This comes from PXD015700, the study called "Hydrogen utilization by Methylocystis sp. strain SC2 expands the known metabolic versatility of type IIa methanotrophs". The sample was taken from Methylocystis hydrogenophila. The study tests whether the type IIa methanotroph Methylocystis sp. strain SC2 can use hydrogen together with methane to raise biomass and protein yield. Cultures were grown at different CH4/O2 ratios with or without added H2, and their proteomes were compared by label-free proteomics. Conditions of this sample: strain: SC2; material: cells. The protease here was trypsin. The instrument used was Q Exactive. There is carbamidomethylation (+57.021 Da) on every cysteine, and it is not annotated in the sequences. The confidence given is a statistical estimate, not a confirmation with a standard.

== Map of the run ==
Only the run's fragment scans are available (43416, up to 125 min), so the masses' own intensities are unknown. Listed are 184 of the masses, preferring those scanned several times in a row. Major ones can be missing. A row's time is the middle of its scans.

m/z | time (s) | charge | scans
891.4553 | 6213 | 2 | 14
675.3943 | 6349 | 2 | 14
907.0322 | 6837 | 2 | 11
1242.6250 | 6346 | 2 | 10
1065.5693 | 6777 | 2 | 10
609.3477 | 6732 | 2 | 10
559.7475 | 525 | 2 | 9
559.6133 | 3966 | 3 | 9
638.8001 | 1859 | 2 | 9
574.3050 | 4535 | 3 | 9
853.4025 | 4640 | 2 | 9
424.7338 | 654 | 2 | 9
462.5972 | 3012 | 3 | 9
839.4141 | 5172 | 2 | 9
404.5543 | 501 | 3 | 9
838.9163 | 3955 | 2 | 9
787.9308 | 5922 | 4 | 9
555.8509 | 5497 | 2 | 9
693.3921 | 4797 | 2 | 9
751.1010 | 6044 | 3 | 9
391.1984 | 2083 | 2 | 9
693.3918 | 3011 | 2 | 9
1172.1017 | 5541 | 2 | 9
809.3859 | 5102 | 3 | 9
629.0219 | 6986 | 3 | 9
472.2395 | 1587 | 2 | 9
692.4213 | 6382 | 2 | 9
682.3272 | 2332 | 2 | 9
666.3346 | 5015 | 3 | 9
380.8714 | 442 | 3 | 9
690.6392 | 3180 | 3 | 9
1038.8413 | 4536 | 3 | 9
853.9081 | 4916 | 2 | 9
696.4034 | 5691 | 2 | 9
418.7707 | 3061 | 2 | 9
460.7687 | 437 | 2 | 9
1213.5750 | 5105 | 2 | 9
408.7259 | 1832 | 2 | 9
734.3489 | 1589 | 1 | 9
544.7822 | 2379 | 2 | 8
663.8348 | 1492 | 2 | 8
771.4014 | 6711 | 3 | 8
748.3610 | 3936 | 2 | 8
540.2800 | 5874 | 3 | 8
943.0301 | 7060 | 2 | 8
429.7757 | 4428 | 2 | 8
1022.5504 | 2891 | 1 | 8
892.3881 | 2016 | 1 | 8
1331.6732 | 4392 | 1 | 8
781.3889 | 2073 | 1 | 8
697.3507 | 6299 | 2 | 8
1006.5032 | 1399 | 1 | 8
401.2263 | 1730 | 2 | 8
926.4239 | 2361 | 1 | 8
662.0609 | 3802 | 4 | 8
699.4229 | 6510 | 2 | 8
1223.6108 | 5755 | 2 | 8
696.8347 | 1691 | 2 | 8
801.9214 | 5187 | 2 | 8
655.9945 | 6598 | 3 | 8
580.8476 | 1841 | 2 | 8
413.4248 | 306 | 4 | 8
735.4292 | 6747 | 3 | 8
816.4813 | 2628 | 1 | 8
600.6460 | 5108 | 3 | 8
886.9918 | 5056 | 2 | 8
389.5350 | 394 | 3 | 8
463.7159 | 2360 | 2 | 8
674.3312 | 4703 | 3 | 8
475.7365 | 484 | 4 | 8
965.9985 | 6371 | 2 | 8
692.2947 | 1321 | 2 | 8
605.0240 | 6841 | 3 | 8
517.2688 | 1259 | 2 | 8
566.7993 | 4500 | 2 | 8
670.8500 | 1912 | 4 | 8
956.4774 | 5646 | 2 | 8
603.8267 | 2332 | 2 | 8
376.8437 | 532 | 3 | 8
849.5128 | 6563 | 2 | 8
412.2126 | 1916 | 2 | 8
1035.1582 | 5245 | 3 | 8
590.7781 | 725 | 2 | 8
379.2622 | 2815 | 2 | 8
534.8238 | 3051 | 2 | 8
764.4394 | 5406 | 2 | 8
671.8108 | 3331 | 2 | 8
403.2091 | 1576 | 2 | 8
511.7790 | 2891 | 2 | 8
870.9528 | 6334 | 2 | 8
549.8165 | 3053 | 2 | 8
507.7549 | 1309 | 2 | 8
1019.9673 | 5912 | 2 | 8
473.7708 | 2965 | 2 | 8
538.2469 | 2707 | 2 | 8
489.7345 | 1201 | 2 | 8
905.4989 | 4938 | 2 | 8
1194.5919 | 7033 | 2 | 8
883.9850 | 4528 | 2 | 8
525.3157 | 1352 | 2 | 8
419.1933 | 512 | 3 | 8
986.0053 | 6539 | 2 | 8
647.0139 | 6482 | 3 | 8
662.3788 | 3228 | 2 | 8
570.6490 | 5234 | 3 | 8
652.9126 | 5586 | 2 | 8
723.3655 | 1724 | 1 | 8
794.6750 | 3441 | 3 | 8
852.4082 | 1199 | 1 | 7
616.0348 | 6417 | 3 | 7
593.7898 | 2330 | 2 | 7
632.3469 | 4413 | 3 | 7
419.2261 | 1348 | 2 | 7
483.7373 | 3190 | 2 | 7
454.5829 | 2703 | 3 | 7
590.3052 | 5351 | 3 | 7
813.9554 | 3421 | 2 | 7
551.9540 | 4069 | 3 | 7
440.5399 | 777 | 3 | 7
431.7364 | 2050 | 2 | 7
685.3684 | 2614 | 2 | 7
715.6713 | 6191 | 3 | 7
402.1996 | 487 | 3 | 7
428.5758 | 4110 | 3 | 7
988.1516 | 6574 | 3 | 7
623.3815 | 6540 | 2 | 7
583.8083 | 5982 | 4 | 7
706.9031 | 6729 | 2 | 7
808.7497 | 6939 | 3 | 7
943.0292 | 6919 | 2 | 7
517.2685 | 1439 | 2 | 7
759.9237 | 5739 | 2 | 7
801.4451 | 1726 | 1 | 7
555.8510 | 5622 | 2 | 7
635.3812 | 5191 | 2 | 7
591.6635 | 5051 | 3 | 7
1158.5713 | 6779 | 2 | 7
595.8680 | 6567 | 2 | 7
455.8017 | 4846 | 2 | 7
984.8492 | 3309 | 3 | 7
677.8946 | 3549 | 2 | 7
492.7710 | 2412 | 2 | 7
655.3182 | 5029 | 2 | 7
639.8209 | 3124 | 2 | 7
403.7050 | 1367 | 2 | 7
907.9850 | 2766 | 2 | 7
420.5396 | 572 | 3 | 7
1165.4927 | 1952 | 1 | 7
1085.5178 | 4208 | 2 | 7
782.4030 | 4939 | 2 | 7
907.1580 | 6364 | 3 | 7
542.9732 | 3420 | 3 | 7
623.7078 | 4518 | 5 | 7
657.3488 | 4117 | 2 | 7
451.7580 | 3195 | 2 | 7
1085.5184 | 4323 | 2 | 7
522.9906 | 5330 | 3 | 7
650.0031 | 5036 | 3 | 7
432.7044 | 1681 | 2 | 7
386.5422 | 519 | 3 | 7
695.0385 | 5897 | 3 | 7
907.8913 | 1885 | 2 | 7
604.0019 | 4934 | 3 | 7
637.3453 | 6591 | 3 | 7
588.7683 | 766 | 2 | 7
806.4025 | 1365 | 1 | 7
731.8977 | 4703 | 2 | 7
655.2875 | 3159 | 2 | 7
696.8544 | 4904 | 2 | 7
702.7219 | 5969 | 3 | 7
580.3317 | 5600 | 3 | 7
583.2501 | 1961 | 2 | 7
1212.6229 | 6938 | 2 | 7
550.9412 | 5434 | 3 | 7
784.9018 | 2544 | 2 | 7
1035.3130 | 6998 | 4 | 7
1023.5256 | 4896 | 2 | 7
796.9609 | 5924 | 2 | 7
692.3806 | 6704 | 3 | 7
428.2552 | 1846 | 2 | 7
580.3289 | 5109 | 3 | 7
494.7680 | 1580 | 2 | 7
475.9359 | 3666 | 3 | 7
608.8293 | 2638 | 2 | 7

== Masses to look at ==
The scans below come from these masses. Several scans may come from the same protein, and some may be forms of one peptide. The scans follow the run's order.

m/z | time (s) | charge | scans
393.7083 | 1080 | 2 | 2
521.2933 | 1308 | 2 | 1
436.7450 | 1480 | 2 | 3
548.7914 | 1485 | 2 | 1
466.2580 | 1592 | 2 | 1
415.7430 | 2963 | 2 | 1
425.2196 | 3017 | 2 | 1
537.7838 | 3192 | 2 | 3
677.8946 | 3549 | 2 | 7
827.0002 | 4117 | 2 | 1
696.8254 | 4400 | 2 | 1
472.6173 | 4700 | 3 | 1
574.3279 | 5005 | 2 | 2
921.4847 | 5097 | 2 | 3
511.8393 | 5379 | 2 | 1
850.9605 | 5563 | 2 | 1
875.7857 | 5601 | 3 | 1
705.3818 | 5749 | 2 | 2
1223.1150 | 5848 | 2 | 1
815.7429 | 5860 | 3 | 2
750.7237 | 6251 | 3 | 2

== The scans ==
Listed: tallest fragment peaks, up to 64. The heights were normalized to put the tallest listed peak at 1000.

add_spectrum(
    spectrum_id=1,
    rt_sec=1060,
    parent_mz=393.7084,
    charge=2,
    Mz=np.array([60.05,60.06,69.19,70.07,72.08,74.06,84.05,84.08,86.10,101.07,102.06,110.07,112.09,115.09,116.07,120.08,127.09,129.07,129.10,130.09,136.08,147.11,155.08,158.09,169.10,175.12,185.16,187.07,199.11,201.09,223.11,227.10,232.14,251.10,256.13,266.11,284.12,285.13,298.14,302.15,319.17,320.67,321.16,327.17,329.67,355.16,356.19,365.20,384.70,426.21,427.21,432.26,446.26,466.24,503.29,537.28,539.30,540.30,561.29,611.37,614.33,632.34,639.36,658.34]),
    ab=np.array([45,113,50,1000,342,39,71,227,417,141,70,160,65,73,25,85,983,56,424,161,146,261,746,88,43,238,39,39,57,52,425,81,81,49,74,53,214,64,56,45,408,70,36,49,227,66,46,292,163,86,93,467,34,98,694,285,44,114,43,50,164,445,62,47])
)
Peak annotations: y1 at 175.12 | y2 at 232.14 | y3 at 319.17 | y4 at 432.26 | y5 at 503.29 | y6 at 632.34 | y7++ at 365.20 | b2 at 155.08 | b3 at 284.12 | b4 at 355.16 | y1-NH3 at 158.09 | y3-NH3 at 302.15 | y6-H2O at 614.33 | y7-H2O++ at 356.19 | b3-H2O at 266.11 | a2 at 127.09 | a3 at 256.13 | a4 at 327.17 | int. PE-CO at 199.11 | int. EA at 201.09 | int. PE at 227.10 | int. PEA at 298.14 | S immonium at 60.05 | P immonium at 70.07 | E-H2O immonium at 84.05 | L/I immonium at 86.10 | E immonium at 102.06 | R-NH3 immonium at 112.09
Top hit: GPEALSGR (0.99)
From: NADPH-dependent oxidoreductase (EHO51_12155, A0A3G8M8L8, Methylocystis rosea)

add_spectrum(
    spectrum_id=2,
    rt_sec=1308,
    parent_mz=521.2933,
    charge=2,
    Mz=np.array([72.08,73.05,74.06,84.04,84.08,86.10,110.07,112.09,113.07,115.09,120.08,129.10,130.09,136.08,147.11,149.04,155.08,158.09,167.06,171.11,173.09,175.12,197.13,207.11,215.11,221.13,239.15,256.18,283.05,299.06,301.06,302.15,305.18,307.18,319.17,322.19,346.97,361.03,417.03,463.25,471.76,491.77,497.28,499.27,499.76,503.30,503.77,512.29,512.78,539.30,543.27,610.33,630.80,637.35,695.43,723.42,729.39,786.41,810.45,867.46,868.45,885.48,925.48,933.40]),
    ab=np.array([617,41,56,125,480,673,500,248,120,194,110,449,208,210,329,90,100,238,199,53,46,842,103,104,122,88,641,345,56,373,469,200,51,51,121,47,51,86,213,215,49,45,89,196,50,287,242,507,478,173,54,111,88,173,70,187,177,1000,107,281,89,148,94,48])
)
Against scan 1, this peptide measures about 255.17 Da heavier. Recurring here: that scan's y1, y3 and y5. Shifted by that mass: scan 1's b3 to 539.30 (b5 here), b4 to 610.33 (b6 here).
Peak annotations: y1 at 175.12 | y3 at 319.17 | y5 at 503.30 | y7 at 729.39 | y8 at 786.41 | y9++ at 471.76 | b2 at 256.18 | b5 at 539.30 | b6 at 610.33 | b7 at 723.42 | b8 at 810.45 | b9 at 867.46 | y1-NH3 at 158.09 | y2-NH3 at 215.11 | y3-NH3 at 302.15 | y9-NH3 at 925.48 | y9-NH3++ at 463.25 | b2-NH3 at 239.15 | precursor-H2O++ at 512.29 | precursor-NH3++ at 512.78 | int. GP at 155.08 | V immonium at 72.08 | E-H2O immonium at 84.04 | L/I immonium at 86.10 | R-NH3 immonium at 112.09
Top hit: VRGPEALSGR (0.99)
From: NADPH-dependent oxidoreductase (EHO51_12155, A0A3G8M8L8, Methylocystis rosea)

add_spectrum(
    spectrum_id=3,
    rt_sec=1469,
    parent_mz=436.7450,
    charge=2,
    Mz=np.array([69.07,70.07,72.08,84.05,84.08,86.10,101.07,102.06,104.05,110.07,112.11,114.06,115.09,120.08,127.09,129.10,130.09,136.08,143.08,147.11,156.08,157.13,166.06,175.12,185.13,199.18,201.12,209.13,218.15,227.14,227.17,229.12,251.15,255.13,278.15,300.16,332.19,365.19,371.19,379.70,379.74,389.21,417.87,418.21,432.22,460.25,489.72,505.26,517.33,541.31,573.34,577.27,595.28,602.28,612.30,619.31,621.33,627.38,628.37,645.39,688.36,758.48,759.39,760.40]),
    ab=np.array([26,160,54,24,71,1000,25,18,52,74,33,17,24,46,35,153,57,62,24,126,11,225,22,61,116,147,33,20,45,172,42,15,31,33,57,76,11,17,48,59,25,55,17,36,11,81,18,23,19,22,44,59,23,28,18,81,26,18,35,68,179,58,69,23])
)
Peak annotations: y1 at 147.11 | y3 at 332.19 | y4 at 389.21 | y5 at 460.25 | y6 at 573.34 | y7 at 688.36 | b2 at 185.13 | b3 at 300.16 | y1-H2O at 129.10 | y1-NH3 at 130.09 | a2 at 157.13 | int. DL-CO at 201.12 | int. DL at 229.12 | int. ADLA at 371.19 | Q-NH3 immonium at 84.05 | K-NH3 immonium at 84.08 | L/I immonium at 86.10 | Q immonium at 101.07
Top hit: LADLAGGQK (0.99)
From: NADPH-dependent oxidoreductase (EHO51_12155, A0A3G8M8L8, Methylocystis rosea)

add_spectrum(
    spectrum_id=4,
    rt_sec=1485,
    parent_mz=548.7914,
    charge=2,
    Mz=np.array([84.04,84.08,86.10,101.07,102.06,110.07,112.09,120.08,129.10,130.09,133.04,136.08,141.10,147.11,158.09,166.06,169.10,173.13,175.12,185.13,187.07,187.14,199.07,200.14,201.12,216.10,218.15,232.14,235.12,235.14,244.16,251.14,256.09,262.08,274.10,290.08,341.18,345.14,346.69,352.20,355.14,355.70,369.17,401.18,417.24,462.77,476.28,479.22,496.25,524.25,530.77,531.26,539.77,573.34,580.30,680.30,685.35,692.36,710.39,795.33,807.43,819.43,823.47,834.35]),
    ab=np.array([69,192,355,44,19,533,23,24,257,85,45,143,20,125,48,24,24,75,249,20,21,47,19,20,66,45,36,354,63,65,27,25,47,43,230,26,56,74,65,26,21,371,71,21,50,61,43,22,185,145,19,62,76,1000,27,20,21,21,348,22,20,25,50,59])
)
Peak annotations: y1 at 175.12 | y4 at 476.28 | y5 at 573.34 | y6 at 710.39 | y6++ at 355.70 | y7 at 823.47 | y8++ at 462.77 | b3 at 274.10 | b5 at 524.25 | y1-NH3 at 158.09 | y6-H2O++ at 346.69 | b3-H2O at 256.09 | b4-H2O at 369.17 | a5 at 496.25 | int. HP at 235.12 | int. TIH at 352.20 | L/I immonium at 86.10 | H immonium at 110.07 | R-NH3 immonium at 112.09
Top hit: GDTIHPSTLR (0.99)
From: FAD-dependent oxidoreductase (EHO51_04245, A0A3G8M3X4, Methylocystis rosea)

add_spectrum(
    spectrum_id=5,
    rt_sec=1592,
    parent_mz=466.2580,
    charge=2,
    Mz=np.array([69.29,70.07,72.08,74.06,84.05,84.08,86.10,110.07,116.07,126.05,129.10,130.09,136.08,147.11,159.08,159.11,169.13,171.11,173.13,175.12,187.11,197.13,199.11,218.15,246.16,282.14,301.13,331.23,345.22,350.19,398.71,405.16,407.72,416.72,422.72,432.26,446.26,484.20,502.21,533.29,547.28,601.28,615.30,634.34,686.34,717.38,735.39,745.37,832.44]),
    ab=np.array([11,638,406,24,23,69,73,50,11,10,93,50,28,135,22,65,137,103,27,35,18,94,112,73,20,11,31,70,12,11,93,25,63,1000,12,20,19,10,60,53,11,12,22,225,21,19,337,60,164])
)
Peak annotations: y1 at 147.11 | y2 at 218.15 | y3 at 331.23 | y4 at 446.26 | y5 at 533.29 | y6 at 634.34 | y7 at 735.39 | y8 at 832.44 | y8++ at 416.72 | b2 at 197.13 | b6 at 601.28 | y1-H2O at 129.10 | y1-NH3 at 130.09 | y7-H2O at 717.38 | y8-H2O++ at 407.72 | a2 at 169.13 | int. PT-CO at 171.11 | int. PT at 199.11 | int. TTSD at 405.16 | int. PTTSD at 502.21 | int. PTTSDI at 615.30 | P immonium at 70.07 | V immonium at 72.08 | T immonium at 74.06 | K-NH3 immonium at 84.08 | L/I immonium at 86.10
Top hit: VPTTSDIAK (0.99)
From: Copper oxidase (EHO51_20020, A0A3G8MDN6, Methylocystis rosea)

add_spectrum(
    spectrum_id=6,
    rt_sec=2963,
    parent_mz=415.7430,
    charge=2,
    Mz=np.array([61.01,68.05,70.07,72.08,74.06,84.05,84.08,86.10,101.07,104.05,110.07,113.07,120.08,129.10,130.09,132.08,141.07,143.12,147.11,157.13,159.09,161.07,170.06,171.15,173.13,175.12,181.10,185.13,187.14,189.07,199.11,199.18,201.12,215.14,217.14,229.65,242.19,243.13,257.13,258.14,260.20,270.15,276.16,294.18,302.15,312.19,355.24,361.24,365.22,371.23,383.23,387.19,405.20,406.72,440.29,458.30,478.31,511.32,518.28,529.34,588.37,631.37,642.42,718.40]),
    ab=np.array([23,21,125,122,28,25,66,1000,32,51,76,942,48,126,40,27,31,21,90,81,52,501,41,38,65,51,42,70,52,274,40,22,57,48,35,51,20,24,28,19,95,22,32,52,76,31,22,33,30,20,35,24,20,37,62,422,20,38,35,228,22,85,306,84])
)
Peak annotations: y1 at 147.11 | y2 at 260.20 | y3 at 361.24 | y4 at 458.30 | y4++ at 229.65 | y5 at 529.34 | y6 at 642.42 | b2 at 189.07 | b3 at 302.15 | y1-H2O at 129.10 | y1-NH3 at 130.09 | y2-H2O at 242.19 | y4-H2O at 440.29 | y5-H2O at 511.32 | a2 at 161.07 | int. LA-CO at 157.13 | int. PT-H2O at 181.10 | int. LA at 185.13 | int. TL-CO at 187.14 | int. PT at 199.11 | int. TL at 215.14 | int. APT at 270.15 | int. PTL-H2O at 294.18 | int. PTL at 312.19 | int. LAPT at 383.23 | P immonium at 70.07 | T immonium at 74.06 | K-NH3 immonium at 84.08 | L/I immonium at 86.10 | M immonium at 104.05
Top hit: GMLAPTLK (0.99)
From: Copper oxidase (EHO51_20020, A0A3G8MDN6, Methylocystis rosea)

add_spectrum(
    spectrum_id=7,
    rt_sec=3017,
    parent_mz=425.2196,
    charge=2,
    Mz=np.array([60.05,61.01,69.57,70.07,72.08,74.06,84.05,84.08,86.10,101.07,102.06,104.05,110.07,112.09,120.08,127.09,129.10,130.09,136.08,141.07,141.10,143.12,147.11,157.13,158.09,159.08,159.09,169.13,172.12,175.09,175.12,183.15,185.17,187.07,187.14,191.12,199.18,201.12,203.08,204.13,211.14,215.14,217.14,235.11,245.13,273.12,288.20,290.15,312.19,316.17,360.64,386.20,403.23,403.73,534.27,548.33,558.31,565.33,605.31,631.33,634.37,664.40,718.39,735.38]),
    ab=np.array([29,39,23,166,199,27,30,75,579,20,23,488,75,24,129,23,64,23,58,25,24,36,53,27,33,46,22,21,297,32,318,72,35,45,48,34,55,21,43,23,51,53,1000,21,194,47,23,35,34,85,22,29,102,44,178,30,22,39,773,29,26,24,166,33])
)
Peak annotations: y1 at 175.12 | y2 at 290.15 | y3 at 403.23 | y4 at 534.27 | y5 at 605.31 | y6 at 718.39 | b2 at 245.13 | b3 at 316.17 | y1-NH3 at 158.09 | y2-NH3 at 273.12 | y3-NH3 at 386.20 | a2 at 217.14 | int. AM-CO at 175.09 | int. AM at 203.08 | L/I immonium at 86.10 | M immonium at 104.05 | R-NH3 immonium at 112.09
Top hit: MLAMIDR (0.99)
From: FAD-dependent oxidoreductase (EHO51_04245, A0A3G8M3X4, Methylocystis rosea)

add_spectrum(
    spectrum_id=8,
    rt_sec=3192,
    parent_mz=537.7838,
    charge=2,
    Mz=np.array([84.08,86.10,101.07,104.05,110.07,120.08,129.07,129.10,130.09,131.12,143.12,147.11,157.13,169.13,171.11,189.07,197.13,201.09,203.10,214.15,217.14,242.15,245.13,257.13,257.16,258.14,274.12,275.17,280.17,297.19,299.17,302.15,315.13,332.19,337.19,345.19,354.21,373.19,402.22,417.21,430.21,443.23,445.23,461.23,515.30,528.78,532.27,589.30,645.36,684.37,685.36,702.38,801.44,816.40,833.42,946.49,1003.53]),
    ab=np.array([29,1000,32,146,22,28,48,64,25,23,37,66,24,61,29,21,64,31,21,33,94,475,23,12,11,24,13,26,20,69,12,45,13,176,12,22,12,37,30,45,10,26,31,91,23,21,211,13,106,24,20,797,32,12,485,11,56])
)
Peak annotations: y1 at 147.11 | y2 at 275.17 | y3 at 332.19 | y4 at 461.23 | y5 at 532.27 | y6 at 645.36 | y7 at 702.38 | y8 at 833.42 | y8++ at 417.21 | y10 at 1003.53 | b2 at 129.07 | b3 at 242.15 | b4 at 373.19 | b5 at 430.21 | y1-H2O at 129.10 | y1-NH3 at 130.09 | y2-H2O at 257.16 | y2-NH3 at 258.14 | y4-H2O at 443.23 | y7-H2O at 684.37 | y7-NH3 at 685.36 | a2 at 101.07 | a3 at 214.15 | a4 at 345.19 | a5 at 402.22 | precursor-H2O++ at 528.78 | int. GL-CO at 143.12 | int. GL at 171.11 | int. MG at 189.07 | int. AE at 201.09 | int. LM-CO at 217.14 | int. LM at 245.13 | int. GLM at 302.15 | int. EGQ at 315.13 | K-NH3 immonium at 84.08 | L/I immonium at 86.10 | M immonium at 104.05
Top hit: AGLMGLAEGQK (0.99)
From: Cold-shock protein (EHO51_05545, A0A3G8M4K2, Methylocystis rosea)

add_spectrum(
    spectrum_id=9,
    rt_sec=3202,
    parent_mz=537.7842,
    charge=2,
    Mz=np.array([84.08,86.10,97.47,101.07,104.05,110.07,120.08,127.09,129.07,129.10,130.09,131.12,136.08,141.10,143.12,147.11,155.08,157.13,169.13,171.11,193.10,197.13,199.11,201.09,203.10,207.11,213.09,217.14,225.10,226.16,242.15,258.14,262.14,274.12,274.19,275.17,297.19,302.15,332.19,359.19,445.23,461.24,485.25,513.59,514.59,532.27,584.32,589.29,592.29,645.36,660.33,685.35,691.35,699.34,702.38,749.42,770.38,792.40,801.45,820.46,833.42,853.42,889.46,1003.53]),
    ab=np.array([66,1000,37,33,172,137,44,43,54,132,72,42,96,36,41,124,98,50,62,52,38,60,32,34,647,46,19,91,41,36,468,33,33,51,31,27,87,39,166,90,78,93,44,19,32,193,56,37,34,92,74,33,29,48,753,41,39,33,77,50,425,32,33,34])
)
The same precursor as scan 8 and at about the same time. The peaks in common include that scan's y2, y3, y4, y5, y6, y7, y8 and y10.
Peak annotations: y1 at 147.11 | y2 at 275.17 | y3 at 332.19 | y4 at 461.24 | y5 at 532.27 | y6 at 645.36 | y7 at 702.38 | y8 at 833.42 | y10 at 1003.53 | b2 at 129.07 | b3 at 242.15 | y1-H2O at 129.10 | y1-NH3 at 130.09 | y2-NH3 at 258.14 | y7-NH3 at 685.35 | a2 at 101.07 | int. GL-CO at 143.12 | int. GL at 171.11 | int. AE at 201.09 | int. GLM at 302.15 | K-NH3 immonium at 84.08 | L/I immonium at 86.10 | M immonium at 104.05
Top hit: AGLMGLAEGQK (0.99)
From: Cold-shock protein (EHO51_05545, A0A3G8M4K2, Methylocystis rosea)

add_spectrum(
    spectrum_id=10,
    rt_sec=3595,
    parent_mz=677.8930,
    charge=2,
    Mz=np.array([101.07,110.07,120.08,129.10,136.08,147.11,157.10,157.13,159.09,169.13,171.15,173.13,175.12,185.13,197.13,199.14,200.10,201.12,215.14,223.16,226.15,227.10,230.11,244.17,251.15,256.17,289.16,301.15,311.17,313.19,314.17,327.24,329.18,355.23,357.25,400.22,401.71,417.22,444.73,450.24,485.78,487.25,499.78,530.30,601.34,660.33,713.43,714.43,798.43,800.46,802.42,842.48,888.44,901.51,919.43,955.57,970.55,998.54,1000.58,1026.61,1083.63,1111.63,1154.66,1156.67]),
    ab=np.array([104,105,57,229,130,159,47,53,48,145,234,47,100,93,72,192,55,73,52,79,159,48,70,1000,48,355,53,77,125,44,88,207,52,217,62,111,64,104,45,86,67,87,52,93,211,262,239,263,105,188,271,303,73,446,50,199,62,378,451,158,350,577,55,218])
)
Peak annotations: y1 at 175.12 | y2 at 289.16 | y3 at 417.22 | y4 at 530.30 | y5 at 601.34 | y6 at 714.43 | y7 at 842.48 | y8 at 955.57 | y9 at 1026.61 | y10 at 1154.66 | b2 at 201.12 | b3 at 329.18 | b4 at 400.22 | b3-H2O at 311.17 | a2 at 173.13 | Q immonium at 101.07
Top hit: VTQALQLAIQNR (0.99)
From: FAD-dependent oxidoreductase (EHO51_04245, A0A3G8M3X4, Methylocystis rosea)

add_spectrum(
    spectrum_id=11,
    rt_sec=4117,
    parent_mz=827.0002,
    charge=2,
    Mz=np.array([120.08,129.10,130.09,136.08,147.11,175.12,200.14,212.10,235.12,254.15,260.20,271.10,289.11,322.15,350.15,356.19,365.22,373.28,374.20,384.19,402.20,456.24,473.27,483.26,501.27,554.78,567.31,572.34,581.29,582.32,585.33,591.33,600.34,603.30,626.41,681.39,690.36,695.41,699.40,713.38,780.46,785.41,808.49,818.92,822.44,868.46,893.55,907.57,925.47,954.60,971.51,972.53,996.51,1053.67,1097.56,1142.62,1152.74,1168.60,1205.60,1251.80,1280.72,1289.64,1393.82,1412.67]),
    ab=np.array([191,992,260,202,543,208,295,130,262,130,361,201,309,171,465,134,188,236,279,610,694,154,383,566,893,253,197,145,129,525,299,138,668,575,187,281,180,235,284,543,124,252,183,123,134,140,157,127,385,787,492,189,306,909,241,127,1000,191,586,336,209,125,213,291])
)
Peak annotations: y1 at 147.11 | y2 at 260.20 | y3 at 373.28 | y9 at 954.60 | y10 at 1053.67 | y11 at 1152.74 | y12 at 1251.80 | y12++ at 626.41 | b4 at 289.11 | b5 at 402.20 | b6 at 501.27 | b7 at 600.34 | b8 at 699.40 | b13++ at 591.33 | b14 at 1280.72 | y1-H2O at 129.10 | y1-NH3 at 130.09 | y8-H2O at 808.49 | b4-H2O at 271.10 | b5-H2O at 384.19 | b6-H2O at 483.26 | b7-H2O at 582.32 | b8-H2O at 681.39 | a5 at 374.20 | a6 at 473.27 | a7 at 572.34 | int. PGEAVL at 567.31
Top hit: SGGSLVVVKPGEAVLIK (0.99)
From: Copper oxidase (EHO51_20020, A0A3G8MDN6, Methylocystis rosea)

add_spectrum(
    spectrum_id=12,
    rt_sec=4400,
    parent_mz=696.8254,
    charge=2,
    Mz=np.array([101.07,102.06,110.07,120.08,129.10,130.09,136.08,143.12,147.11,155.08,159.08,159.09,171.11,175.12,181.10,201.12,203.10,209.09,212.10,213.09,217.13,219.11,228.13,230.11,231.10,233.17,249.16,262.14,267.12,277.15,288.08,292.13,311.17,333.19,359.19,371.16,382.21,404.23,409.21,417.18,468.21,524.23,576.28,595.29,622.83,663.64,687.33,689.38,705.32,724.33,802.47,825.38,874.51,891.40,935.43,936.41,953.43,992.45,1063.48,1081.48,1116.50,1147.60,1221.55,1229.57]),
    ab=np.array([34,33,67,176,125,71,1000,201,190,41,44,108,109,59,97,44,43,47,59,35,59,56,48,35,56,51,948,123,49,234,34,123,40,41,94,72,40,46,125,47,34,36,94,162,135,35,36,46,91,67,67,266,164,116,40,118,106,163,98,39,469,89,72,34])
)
Peak annotations: y1 at 147.11 | y2 at 262.14 | y3 at 409.21 | y4 at 595.29 | y5 at 724.33 | y6 at 825.38 | y7 at 953.43 | y8 at 1116.50 | y9 at 1229.57 | b2 at 277.15 | y1-H2O at 129.10 | y1-NH3 at 130.09 | y7-NH3 at 936.41 | y7-H2O++ at 468.21 | a2 at 249.16 | int. TE-CO at 203.10 | int. QT-H2O at 212.10 | int. TE-H2O at 213.09 | int. QT at 230.11 | int. TE at 231.10 | int. YQ at 292.13 | int. TEW at 417.18 | Q immonium at 101.07 | E immonium at 102.06 | F immonium at 120.08 | Y immonium at 136.08 | W immonium at 159.09
Top hit: YIYQTEWFDK (0.99)
From: Copper oxidase (EHO51_20020, A0A3G8MDN6, Methylocystis rosea)
Looks chimeric with: GLGTATWEGDAWK (2+, m/z 696.33): b2 at 171.11 | b3 at 228.13 | y2 at 333.19 | y3 at 404.23 | y5 at 576.28 | y6 at 705.32 | y7 at 891.40 | y8 at 992.45 | y9 at 1063.48 | y11 at 1221.55

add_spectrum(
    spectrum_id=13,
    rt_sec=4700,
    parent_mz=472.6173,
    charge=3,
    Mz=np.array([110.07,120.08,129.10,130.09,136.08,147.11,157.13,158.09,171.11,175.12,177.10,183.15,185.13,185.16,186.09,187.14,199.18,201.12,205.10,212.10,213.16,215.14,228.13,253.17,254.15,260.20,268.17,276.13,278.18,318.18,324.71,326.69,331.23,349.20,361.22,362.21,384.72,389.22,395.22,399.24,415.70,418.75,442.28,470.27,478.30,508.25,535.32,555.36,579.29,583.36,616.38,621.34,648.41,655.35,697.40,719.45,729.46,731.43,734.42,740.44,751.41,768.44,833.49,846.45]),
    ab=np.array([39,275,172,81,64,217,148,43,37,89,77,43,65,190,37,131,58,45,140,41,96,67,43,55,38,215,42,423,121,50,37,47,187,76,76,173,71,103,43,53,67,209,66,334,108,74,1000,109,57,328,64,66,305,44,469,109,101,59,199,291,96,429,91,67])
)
Peak annotations: y1 at 147.11 | y2 at 260.20 | y3 at 331.23 | y4 at 478.30 | y5 at 535.32 | y5++ at 268.17 | y6 at 648.41 | y6++ at 324.71 | y7 at 719.45 | y8 at 833.49 | b3 at 399.24 | b4 at 470.27 | b5 at 583.36 | b6 at 697.40 | b6++ at 349.20 | b7 at 768.44 | b7++ at 384.72 | y1-H2O at 129.10 | y1-NH3 at 130.09 | b2-NH3 at 253.17 | b7-NH3 at 751.41 | a4 at 442.28 | a5 at 555.36 | a7 at 740.44 | int. AL-CO at 157.13 | int. NA-CO at 158.09 | int. LG at 171.11 | int. GF-CO at 177.10 | int. AL at 185.13 | int. NA at 186.09 | int. GF at 205.10 | int. LN at 228.13 | int. GFA at 276.13 | int. LGF at 318.18 | int. ALGF at 389.22 | F immonium at 120.08
Top hit: IREALNALGFALK (0.99)
From: NADPH-dependent oxidoreductase (EHO51_12155, A0A3G8M8L8, Methylocystis rosea)

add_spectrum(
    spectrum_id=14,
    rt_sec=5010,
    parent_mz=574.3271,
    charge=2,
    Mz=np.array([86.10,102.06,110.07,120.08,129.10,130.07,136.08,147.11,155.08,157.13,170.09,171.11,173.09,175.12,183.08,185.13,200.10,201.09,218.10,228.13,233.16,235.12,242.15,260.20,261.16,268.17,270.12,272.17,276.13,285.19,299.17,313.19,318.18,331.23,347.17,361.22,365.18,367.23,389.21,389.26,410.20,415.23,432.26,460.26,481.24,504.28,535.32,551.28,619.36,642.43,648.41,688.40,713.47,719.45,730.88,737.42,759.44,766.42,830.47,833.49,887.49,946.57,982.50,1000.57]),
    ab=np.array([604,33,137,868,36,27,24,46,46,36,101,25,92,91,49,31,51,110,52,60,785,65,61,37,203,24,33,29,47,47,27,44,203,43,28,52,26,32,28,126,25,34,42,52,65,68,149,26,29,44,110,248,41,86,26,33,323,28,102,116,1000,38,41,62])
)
Peak annotations: y1 at 147.11 | y2 at 260.20 | y3 at 331.23 | y5 at 535.32 | y5++ at 268.17 | y6 at 648.41 | y7 at 719.45 | y8 at 833.49 | y9 at 946.57 | b2 at 201.09 | y1-H2O at 129.10 | b2-H2O at 183.08 | b4-H2O at 410.20 | b5-H2O at 481.24 | a1 at 102.06 | a2 at 173.09 | int. ALG at 242.15 | int. GFA at 276.13 | int. ALN at 299.17 | int. LGF at 318.18 | L/I immonium at 86.10 | F immonium at 120.08
Top hit: EALNALGFALK picked at isotope +1 (0.90)
From: NADPH-dependent oxidoreductase (EHO51_12155, A0A3G8M8L8, Methylocystis rosea)

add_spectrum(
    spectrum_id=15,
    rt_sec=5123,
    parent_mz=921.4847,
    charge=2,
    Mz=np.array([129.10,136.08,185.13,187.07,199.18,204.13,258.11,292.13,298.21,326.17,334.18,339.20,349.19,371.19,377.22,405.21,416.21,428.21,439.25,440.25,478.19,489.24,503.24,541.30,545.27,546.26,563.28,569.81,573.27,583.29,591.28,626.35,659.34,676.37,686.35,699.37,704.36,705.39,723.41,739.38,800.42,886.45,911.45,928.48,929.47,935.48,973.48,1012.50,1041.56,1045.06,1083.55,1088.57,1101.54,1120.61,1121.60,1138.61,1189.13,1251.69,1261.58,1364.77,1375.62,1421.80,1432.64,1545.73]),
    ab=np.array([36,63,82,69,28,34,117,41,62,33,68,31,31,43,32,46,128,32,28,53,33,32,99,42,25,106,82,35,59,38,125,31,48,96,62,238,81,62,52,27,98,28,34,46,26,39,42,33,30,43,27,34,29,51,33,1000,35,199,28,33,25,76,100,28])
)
Peak annotations: y2 at 204.13 | y4 at 416.21 | y5 at 503.24 | y7 at 699.37 | y8 at 800.42 | y9 at 928.48 | y10 at 1041.56 | y11 at 1138.61 | y11++ at 569.81 | y12 at 1251.69 | y12++ at 626.35 | y13 at 1364.77 | y14 at 1421.80 | b2 at 187.07 | b3 at 258.11 | b5 at 478.19 | b6 at 591.28 | b7 at 704.36 | y1-H2O at 129.10 | y9-NH3 at 911.45 | y11-H2O at 1120.61 | b6-H2O at 573.27 | b7-H2O at 686.35 | a6 at 563.28 | a7 at 676.37 | int. AYG at 292.13 | int. YGL at 334.18 | int. PIQ at 339.20 | int. AYGL at 405.21 | int. PIQT at 440.25 | Y immonium at 136.08
Top hit: GEAYGLLPIQTPVSPDGK (0.99)
From: Copper oxidase (EHO51_20020, A0A3G8MDN6, Methylocystis rosea)

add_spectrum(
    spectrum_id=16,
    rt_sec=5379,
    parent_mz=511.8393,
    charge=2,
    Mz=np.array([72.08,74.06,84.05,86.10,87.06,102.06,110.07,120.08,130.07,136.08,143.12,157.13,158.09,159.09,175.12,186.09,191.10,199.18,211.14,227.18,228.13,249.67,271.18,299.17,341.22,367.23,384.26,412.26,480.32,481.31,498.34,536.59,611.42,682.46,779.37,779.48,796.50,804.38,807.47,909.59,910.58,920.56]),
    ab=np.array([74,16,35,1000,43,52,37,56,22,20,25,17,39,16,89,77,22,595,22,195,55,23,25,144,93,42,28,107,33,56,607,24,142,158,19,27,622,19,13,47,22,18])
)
Peak annotations: y1 at 175.12 | y4 at 498.34 | y4++ at 249.67 | y5 at 611.42 | y6 at 682.46 | y7 at 796.50 | y8 at 909.59 | b2 at 227.18 | b3 at 341.22 | b4 at 412.26 | y1-NH3 at 158.09 | y2-NH3 at 271.18 | y3-NH3 at 384.26 | y4-NH3 at 481.31 | y7-NH3 at 779.48 | a2 at 199.18 | int. NA at 186.09 | int. IP at 211.14 | int. LN at 228.13 | int. LNA at 299.17 | L/I immonium at 86.10 | N immonium at 87.06
Top hit: LLNAIPLLR (0.99)
From: FAD-dependent oxidoreductase (EHO51_04245, A0A3G8M3X4, Methylocystis rosea)

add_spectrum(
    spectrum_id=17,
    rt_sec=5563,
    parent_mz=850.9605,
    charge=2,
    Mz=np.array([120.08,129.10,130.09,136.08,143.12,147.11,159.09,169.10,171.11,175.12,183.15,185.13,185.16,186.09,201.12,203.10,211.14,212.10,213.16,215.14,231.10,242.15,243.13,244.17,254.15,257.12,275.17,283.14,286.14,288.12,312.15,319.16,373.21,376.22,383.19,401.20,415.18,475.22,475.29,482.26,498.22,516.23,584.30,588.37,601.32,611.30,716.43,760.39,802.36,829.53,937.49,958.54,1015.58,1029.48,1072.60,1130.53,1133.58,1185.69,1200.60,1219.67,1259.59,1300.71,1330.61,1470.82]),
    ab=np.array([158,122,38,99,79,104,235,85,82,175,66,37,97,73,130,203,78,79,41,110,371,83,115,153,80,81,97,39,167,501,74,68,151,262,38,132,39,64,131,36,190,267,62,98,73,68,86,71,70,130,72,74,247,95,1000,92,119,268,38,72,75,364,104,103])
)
Peak annotations: y1 at 147.11 | y3 at 275.17 | y4 at 376.22 | y5 at 475.29 | y6 at 588.37 | y7 at 716.43 | y10 at 1015.58 | y11 at 1072.60 | y12 at 1185.69 | y13 at 1300.71 | y15 at 1470.82 | b2 at 231.10 | b3 at 288.12 | b4 at 401.20 | b5 at 516.23 | y1-H2O at 129.10 | y1-NH3 at 130.09 | y2-NH3 at 201.12 | b4-H2O at 383.19 | b5-H2O at 498.22 | b6-H2O at 611.30 | a2 at 203.10 | a4 at 373.21 | int. GL-CO at 143.12 | int. GL at 171.11 | int. LV-CO at 185.16 | int. LV at 213.16 | int. EL-CO at 215.14 | int. LQ at 242.15 | int. EL at 243.13 | int. GLD at 286.14 | int. EGLD at 415.18
Top hit: TEGLDIGGELQLVTGAK (0.90)
From: Copper oxidase (EHO51_20020, A0A3G8MDN6, Methylocystis rosea)

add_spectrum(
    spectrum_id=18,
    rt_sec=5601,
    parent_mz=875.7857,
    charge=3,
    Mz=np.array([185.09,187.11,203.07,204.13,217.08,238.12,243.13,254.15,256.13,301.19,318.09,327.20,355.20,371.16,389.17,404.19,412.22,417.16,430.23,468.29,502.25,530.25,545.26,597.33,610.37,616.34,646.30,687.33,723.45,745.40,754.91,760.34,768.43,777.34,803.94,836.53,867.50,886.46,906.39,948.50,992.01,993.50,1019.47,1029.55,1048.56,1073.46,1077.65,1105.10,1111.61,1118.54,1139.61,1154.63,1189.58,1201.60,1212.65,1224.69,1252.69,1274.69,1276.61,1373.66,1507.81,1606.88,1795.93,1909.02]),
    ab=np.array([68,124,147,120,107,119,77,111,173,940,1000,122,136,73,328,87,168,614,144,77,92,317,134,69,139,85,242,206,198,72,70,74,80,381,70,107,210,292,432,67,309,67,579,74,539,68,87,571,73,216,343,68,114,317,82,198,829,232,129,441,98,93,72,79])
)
Peak annotations: y2 at 204.13 | y3 at 301.19 | y4 at 430.23 | y5 at 545.26 | y6 at 646.30 | y7 at 777.34 | y8 at 906.39 | y9 at 1019.47 | y10 at 1118.54 | y11 at 1189.58 | y12 at 1276.61 | y13 at 1373.66 | y13++ at 687.33 | y18++ at 948.50 | y19++ at 992.01 | y20++ at 1048.56 | y21++ at 1105.10 | y22++ at 1154.63 | b2 at 203.07 | b3 at 318.09 | b4 at 417.16 | b5 at 530.25 | b8 at 886.46 | b11 at 1139.61 | b12 at 1252.69 | b15 at 1507.81 | b16 at 1606.88 | b16++ at 803.94 | y2-NH3 at 187.11 | y4-H2O at 412.22 | b15-H2O++ at 745.40 | a4 at 389.17 | a5 at 502.25 | a11 at 1111.61 | a12 at 1224.69 | int. PS at 185.09 | int. TD at 217.08 | int. PSA-H2O at 238.12 | int. LE at 243.13 | int. PGV at 254.15 | int. PSA at 256.13 | int. PSAV at 355.20 | int. PSAVL at 468.29
Top hit: SDDVIISRPGVLPSAVLEMTDEPGK (0.99)
From: Copper oxidase (EHO51_20020, A0A3G8MDN6, Methylocystis rosea)

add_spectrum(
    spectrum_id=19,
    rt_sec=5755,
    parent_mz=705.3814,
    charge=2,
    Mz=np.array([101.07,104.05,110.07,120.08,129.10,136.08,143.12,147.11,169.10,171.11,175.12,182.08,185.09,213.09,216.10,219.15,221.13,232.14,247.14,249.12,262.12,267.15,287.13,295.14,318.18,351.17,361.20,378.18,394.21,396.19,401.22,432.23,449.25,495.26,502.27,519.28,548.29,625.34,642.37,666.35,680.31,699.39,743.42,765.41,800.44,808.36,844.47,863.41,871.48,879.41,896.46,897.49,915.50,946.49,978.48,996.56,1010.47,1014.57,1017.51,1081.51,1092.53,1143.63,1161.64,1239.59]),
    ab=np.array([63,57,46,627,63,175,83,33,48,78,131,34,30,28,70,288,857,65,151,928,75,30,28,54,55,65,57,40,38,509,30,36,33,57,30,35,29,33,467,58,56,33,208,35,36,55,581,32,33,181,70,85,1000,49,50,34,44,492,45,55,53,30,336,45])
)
Peak annotations: y1 at 175.12 | y2 at 361.20 | y5 at 642.37 | y6 at 743.42 | y7 at 844.47 | y8 at 915.50 | y9 at 1014.57 | y10 at 1161.64 | b2 at 249.12 | b3 at 396.19 | b4 at 495.26 | y5-NH3 at 625.34 | y8-H2O at 897.49 | y8-H2O++ at 449.25 | y9-H2O at 996.56 | y10-H2O at 1143.63 | b3-H2O at 378.18 | b5-H2O at 548.29 | a2 at 221.13 | int. VA-CO at 143.12 | int. PA at 169.10 | int. VA at 171.11 | int. FV-CO at 219.15 | int. FV at 247.14 | int. FF-CO at 267.15 | int. FF at 295.14 | int. FVA at 318.18 | int. FFV at 394.21 | F immonium at 120.08
Top hit: TFFVATTPALWR (0.99)
From: Copper oxidase (EHO51_20020, A0A3G8MDN6, Methylocystis rosea)

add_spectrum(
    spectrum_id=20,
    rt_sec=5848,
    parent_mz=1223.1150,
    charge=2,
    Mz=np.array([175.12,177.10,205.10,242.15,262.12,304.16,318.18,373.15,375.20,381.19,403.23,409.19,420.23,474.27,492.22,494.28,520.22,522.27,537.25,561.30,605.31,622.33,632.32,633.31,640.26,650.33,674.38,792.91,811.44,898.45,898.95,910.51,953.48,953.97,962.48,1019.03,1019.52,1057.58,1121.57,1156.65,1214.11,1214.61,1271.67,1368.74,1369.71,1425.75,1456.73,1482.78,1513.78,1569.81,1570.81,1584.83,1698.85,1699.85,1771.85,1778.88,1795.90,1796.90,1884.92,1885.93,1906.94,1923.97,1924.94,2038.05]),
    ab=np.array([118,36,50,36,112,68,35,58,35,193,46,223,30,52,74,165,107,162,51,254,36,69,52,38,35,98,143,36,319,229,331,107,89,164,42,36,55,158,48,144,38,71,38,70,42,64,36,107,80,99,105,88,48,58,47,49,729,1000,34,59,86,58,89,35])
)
Peak annotations: y1 at 175.12 | y2 at 304.16 | y3 at 403.23 | y4 at 474.27 | y5 at 561.30 | y6 at 674.38 | y7 at 811.44 | y8 at 910.51 | y9 at 1057.58 | y10 at 1156.65 | y11 at 1271.67 | y12 at 1368.74 | y13 at 1425.75 | y14 at 1482.78 | y15 at 1569.81 | y16 at 1698.85 | y17 at 1795.90 | y17++ at 898.45 | y18 at 1923.97 | y18++ at 962.48 | y19++ at 1019.03 | b2 at 205.10 | b3 at 262.12 | b4 at 409.19 | b5 at 522.27 | b6 at 650.33 | b17 at 1771.85 | b18 at 1884.92 | y17-NH3 at 1778.88 | y18-NH3 at 1906.94 | y18-H2O++ at 953.48 | y18-NH3++ at 953.97 | b6-H2O at 632.32 | a2 at 177.10 | a4 at 381.19 | a5 at 494.28 | a6 at 622.33 | precursor-H2O++ at 1214.11 | precursor-NH3++ at 1214.61 | int. IQ at 242.15 | int. GFI at 318.18 | y17++ isotope at 898.95 | y15 isotope at 1570.81 | y16 isotope at 1699.85 | y17 isotope at 1796.90 | b18 isotope at 1885.93
Top hit: GFGFIQPESGGPDVFVHISAVER (0.99)
From: Cold-shock protein (EHO51_05545, A0A3G8M4K2, Methylocystis rosea)

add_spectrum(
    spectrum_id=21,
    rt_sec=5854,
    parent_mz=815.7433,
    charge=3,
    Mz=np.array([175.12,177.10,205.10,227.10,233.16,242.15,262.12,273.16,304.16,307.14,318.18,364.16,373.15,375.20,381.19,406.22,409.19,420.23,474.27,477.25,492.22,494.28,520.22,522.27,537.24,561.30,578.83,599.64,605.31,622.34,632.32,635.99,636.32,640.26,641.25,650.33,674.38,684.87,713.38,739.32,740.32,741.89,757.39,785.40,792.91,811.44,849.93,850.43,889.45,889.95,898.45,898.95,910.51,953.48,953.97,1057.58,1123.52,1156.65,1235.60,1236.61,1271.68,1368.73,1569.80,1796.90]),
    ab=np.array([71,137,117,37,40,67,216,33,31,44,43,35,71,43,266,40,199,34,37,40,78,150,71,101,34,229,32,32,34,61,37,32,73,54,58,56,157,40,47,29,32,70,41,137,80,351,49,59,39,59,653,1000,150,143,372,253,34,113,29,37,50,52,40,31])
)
Same neutral mass as scan 20, at another charge and at about the same time. Shared peaks include that scan's y7, y8, y9, y10, y11, y12, y15 and y17++.
Peak annotations: y1 at 175.12 | y2 at 304.16 | y4 at 474.27 | y5 at 561.30 | y6 at 674.38 | y7 at 811.44 | y7++ at 406.22 | y8 at 910.51 | y9 at 1057.58 | y10 at 1156.65 | y10++ at 578.83 | y11 at 1271.68 | y12 at 1368.73 | y12++ at 684.87 | y13++ at 713.38 | y14++ at 741.89 | y15 at 1569.80 | y15++ at 785.40 | y16++ at 849.93 | y17++ at 898.45 | b2 at 205.10 | b3 at 262.12 | b4 at 409.19 | b5 at 522.27 | b6 at 650.33 | y17-H2O++ at 889.45 | y17-NH3++ at 889.95 | y18-H2O++ at 953.48 | y18-NH3++ at 953.97 | b6-H2O at 632.32 | a2 at 177.10 | a4 at 381.19 | a5 at 494.28 | a6 at 622.34 | int. PE at 227.10 | int. IQ at 242.15 | int. GFI at 318.18 | y16++ isotope at 850.43 | y17++ isotope at 898.95
Top hit: GFGFIQPESGGPDVFVHISAVER (0.99)
From: Cold-shock protein (EHO51_05545, A0A3G8M4K2, Methylocystis rosea)

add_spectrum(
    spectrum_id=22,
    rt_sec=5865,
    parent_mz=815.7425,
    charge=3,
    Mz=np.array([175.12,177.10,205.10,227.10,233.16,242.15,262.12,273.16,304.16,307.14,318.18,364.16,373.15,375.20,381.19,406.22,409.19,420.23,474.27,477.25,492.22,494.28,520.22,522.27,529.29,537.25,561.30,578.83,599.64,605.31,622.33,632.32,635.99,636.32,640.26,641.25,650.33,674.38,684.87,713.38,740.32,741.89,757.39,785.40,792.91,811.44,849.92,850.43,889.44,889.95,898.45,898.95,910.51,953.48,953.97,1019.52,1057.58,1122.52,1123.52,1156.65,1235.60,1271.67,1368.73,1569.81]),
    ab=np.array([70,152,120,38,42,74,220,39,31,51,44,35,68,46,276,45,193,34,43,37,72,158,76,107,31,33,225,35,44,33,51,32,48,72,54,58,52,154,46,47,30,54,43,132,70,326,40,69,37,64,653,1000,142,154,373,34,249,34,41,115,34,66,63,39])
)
The same precursor as scan 21 and at about the same time. The peaks in common include scan 21's y12, y12++, y13++, y14++, y15, y15++, y16++ and y17++.
Peak annotations: y1 at 175.12 | y2 at 304.16 | y4 at 474.27 | y5 at 561.30 | y6 at 674.38 | y7 at 811.44 | y7++ at 406.22 | y8 at 910.51 | y9 at 1057.58 | y9++ at 529.29 | y10 at 1156.65 | y10++ at 578.83 | y11 at 1271.67 | y12 at 1368.73 | y12++ at 684.87 | y13++ at 713.38 | y14++ at 741.89 | y15 at 1569.81 | y15++ at 785.40 | y16++ at 849.92 | y17++ at 898.45 | b2 at 205.10 | b3 at 262.12 | b4 at 409.19 | b5 at 522.27 | b6 at 650.33 | y17-H2O++ at 889.44 | y17-NH3++ at 889.95 | y18-H2O++ at 953.48 | y18-NH3++ at 953.97 | b6-H2O at 632.32 | a2 at 177.10 | a4 at 381.19 | a5 at 494.28 | a6 at 622.33 | int. PE at 227.10 | int. IQ at 242.15 | int. GFI at 318.18 | y16++ isotope at 850.43 | y17++ isotope at 898.95
Top hit: GFGFIQPESGGPDVFVHISAVER (0.99)
From: Cold-shock protein (EHO51_05545, A0A3G8M4K2, Methylocystis rosea)

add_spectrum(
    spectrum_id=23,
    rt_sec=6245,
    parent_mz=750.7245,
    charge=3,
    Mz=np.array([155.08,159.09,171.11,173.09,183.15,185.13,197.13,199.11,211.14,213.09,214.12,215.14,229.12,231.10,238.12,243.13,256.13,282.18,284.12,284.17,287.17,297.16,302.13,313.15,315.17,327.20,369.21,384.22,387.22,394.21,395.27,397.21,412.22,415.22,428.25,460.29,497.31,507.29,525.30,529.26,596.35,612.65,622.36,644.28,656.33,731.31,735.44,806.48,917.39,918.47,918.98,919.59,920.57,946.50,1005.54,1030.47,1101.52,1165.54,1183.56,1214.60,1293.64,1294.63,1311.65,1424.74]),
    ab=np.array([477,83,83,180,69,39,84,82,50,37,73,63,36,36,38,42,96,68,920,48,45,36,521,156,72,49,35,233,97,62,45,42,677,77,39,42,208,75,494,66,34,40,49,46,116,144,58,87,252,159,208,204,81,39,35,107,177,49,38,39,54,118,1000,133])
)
Peak annotations: y2 at 284.17 | y4 at 529.26 | y5 at 644.28 | y6 at 731.31 | y7 at 917.39 | y8 at 1030.47 | y9 at 1101.52 | y10 at 1214.60 | y11 at 1311.65 | y11++ at 656.33 | y12 at 1424.74 | y17++ at 918.47 | b2 at 173.09 | b3 at 302.13 | b4 at 415.22 | y11-H2O at 1293.64 | y11-NH3 at 1294.63 | b2-H2O at 155.08 | b3-H2O at 284.12 | b4-H2O at 397.21 | a4 at 387.22 | int. PT-CO at 171.11 | int. IP-CO at 183.15 | int. IA at 185.13 | int. PT at 199.11 | int. IP at 211.14 | int. TE-H2O at 213.09 | int. GGV at 214.12 | int. EI-CO at 215.14 | int. TE at 231.10 | int. PTG-H2O at 238.12 | int. EI at 243.13 | int. PTG at 256.13 | int. PIA at 282.18 | int. PTGG at 313.15 | int. TGGV at 315.17 | int. GGVI at 327.20 | int. IPTG at 369.21 | int. IPIA at 395.27 | int. PTGGV at 412.22 | int. PTGGVI at 525.30 | W immonium at 159.09 | y17++ isotope at 918.98
Top hit: ATEIPTGGVIPIAIWSDMNHK (0.99)
From: Copper oxidase (EHO51_20020, A0A3G8MDN6, Methylocystis rosea)

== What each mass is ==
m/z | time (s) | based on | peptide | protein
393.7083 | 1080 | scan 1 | GPEALSGR | NADPH-dependent oxidoreductase (A0A3G8M8L8)
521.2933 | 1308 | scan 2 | VRGPEALSGR | NADPH-dependent oxidoreductase (A0A3G8M8L8)
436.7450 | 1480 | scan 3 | LADLAGGQK | NADPH-dependent oxidoreductase (A0A3G8M8L8)
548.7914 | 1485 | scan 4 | GDTIHPSTLR | FAD-dependent oxidoreductase (A0A3G8M3X4)
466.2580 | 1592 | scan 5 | VPTTSDIAK | Copper oxidase (A0A3G8MDN6)
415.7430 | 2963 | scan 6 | GMLAPTLK | Copper oxidase (A0A3G8MDN6)
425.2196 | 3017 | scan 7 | MLAMIDR | FAD-dependent oxidoreductase (A0A3G8M3X4)
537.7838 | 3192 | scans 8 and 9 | AGLMGLAEGQK | Cold-shock protein (A0A3G8M4K2)
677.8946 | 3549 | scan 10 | VTQALQLAIQNR | FAD-dependent oxidoreductase (A0A3G8M3X4)
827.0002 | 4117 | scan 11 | SGGSLVVVKPGEAVLIK | Copper oxidase (A0A3G8MDN6)
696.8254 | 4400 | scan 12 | YIYQTEWFDK | Copper oxidase (A0A3G8MDN6)
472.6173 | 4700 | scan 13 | IREALNALGFALK | NADPH-dependent oxidoreductase (A0A3G8M8L8)
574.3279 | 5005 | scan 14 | EALNALGFALK picked at isotope +1 | NADPH-dependent oxidoreductase (A0A3G8M8L8)
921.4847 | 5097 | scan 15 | GEAYGLLPIQTPVSPDGK | Copper oxidase (A0A3G8MDN6)
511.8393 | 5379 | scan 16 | LLNAIPLLR | FAD-dependent oxidoreductase (A0A3G8M3X4)
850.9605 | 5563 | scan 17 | TEGLDIGGELQLVTGAK | Copper oxidase (A0A3G8MDN6)
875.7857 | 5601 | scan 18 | SDDVIISRPGVLPSAVLEMTDEPGK | Copper oxidase (A0A3G8MDN6)
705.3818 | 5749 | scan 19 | TFFVATTPALWR | Copper oxidase (A0A3G8MDN6)
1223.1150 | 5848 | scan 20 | GFGFIQPESGGPDVFVHISAVER | Cold-shock protein (A0A3G8M4K2)
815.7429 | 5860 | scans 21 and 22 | GFGFIQPESGGPDVFVHISAVER | Cold-shock protein (A0A3G8M4K2)
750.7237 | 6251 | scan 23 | ATEIPTGGVIPIAIWSDMNHK | Copper oxidase (A0A3G8MDN6)

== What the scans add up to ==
- Scans 1, 2, 3, 13 and 14: 5 peptides of NADPH-dependent oxidoreductase (EHO51_12155, A0A3G8M8L8, Methylocystis rosea). These scans cover residues 92-100, 259-268 and 271-283 of its 283 residues.
- Scans 4, 7, 10 and 16: 4 peptides of FAD-dependent oxidoreductase (EHO51_04245, A0A3G8M3X4, Methylocystis rosea). These scans cover residues 47-56, 212-218, 345-356 and 376-384 of its 416 residues.
- Scans 5, 6, 11, 12, 15, 17, 18, 19 and 23: 9 peptides of Copper oxidase (EHO51_20020, A0A3G8MDN6, Methylocystis rosea). These scans cover residues 30-54, 61-77, 142-167, 172-183, 283-292, 391-411, 457-474 and 575-582 of its 607 residues.
- Scans 8, 9, 20, 21 and 22: 2 peptides of Cold-shock protein (EHO51_05545, A0A3G8M4K2, Methylocystis rosea). These scans cover residues 14-47 of its 70 residues.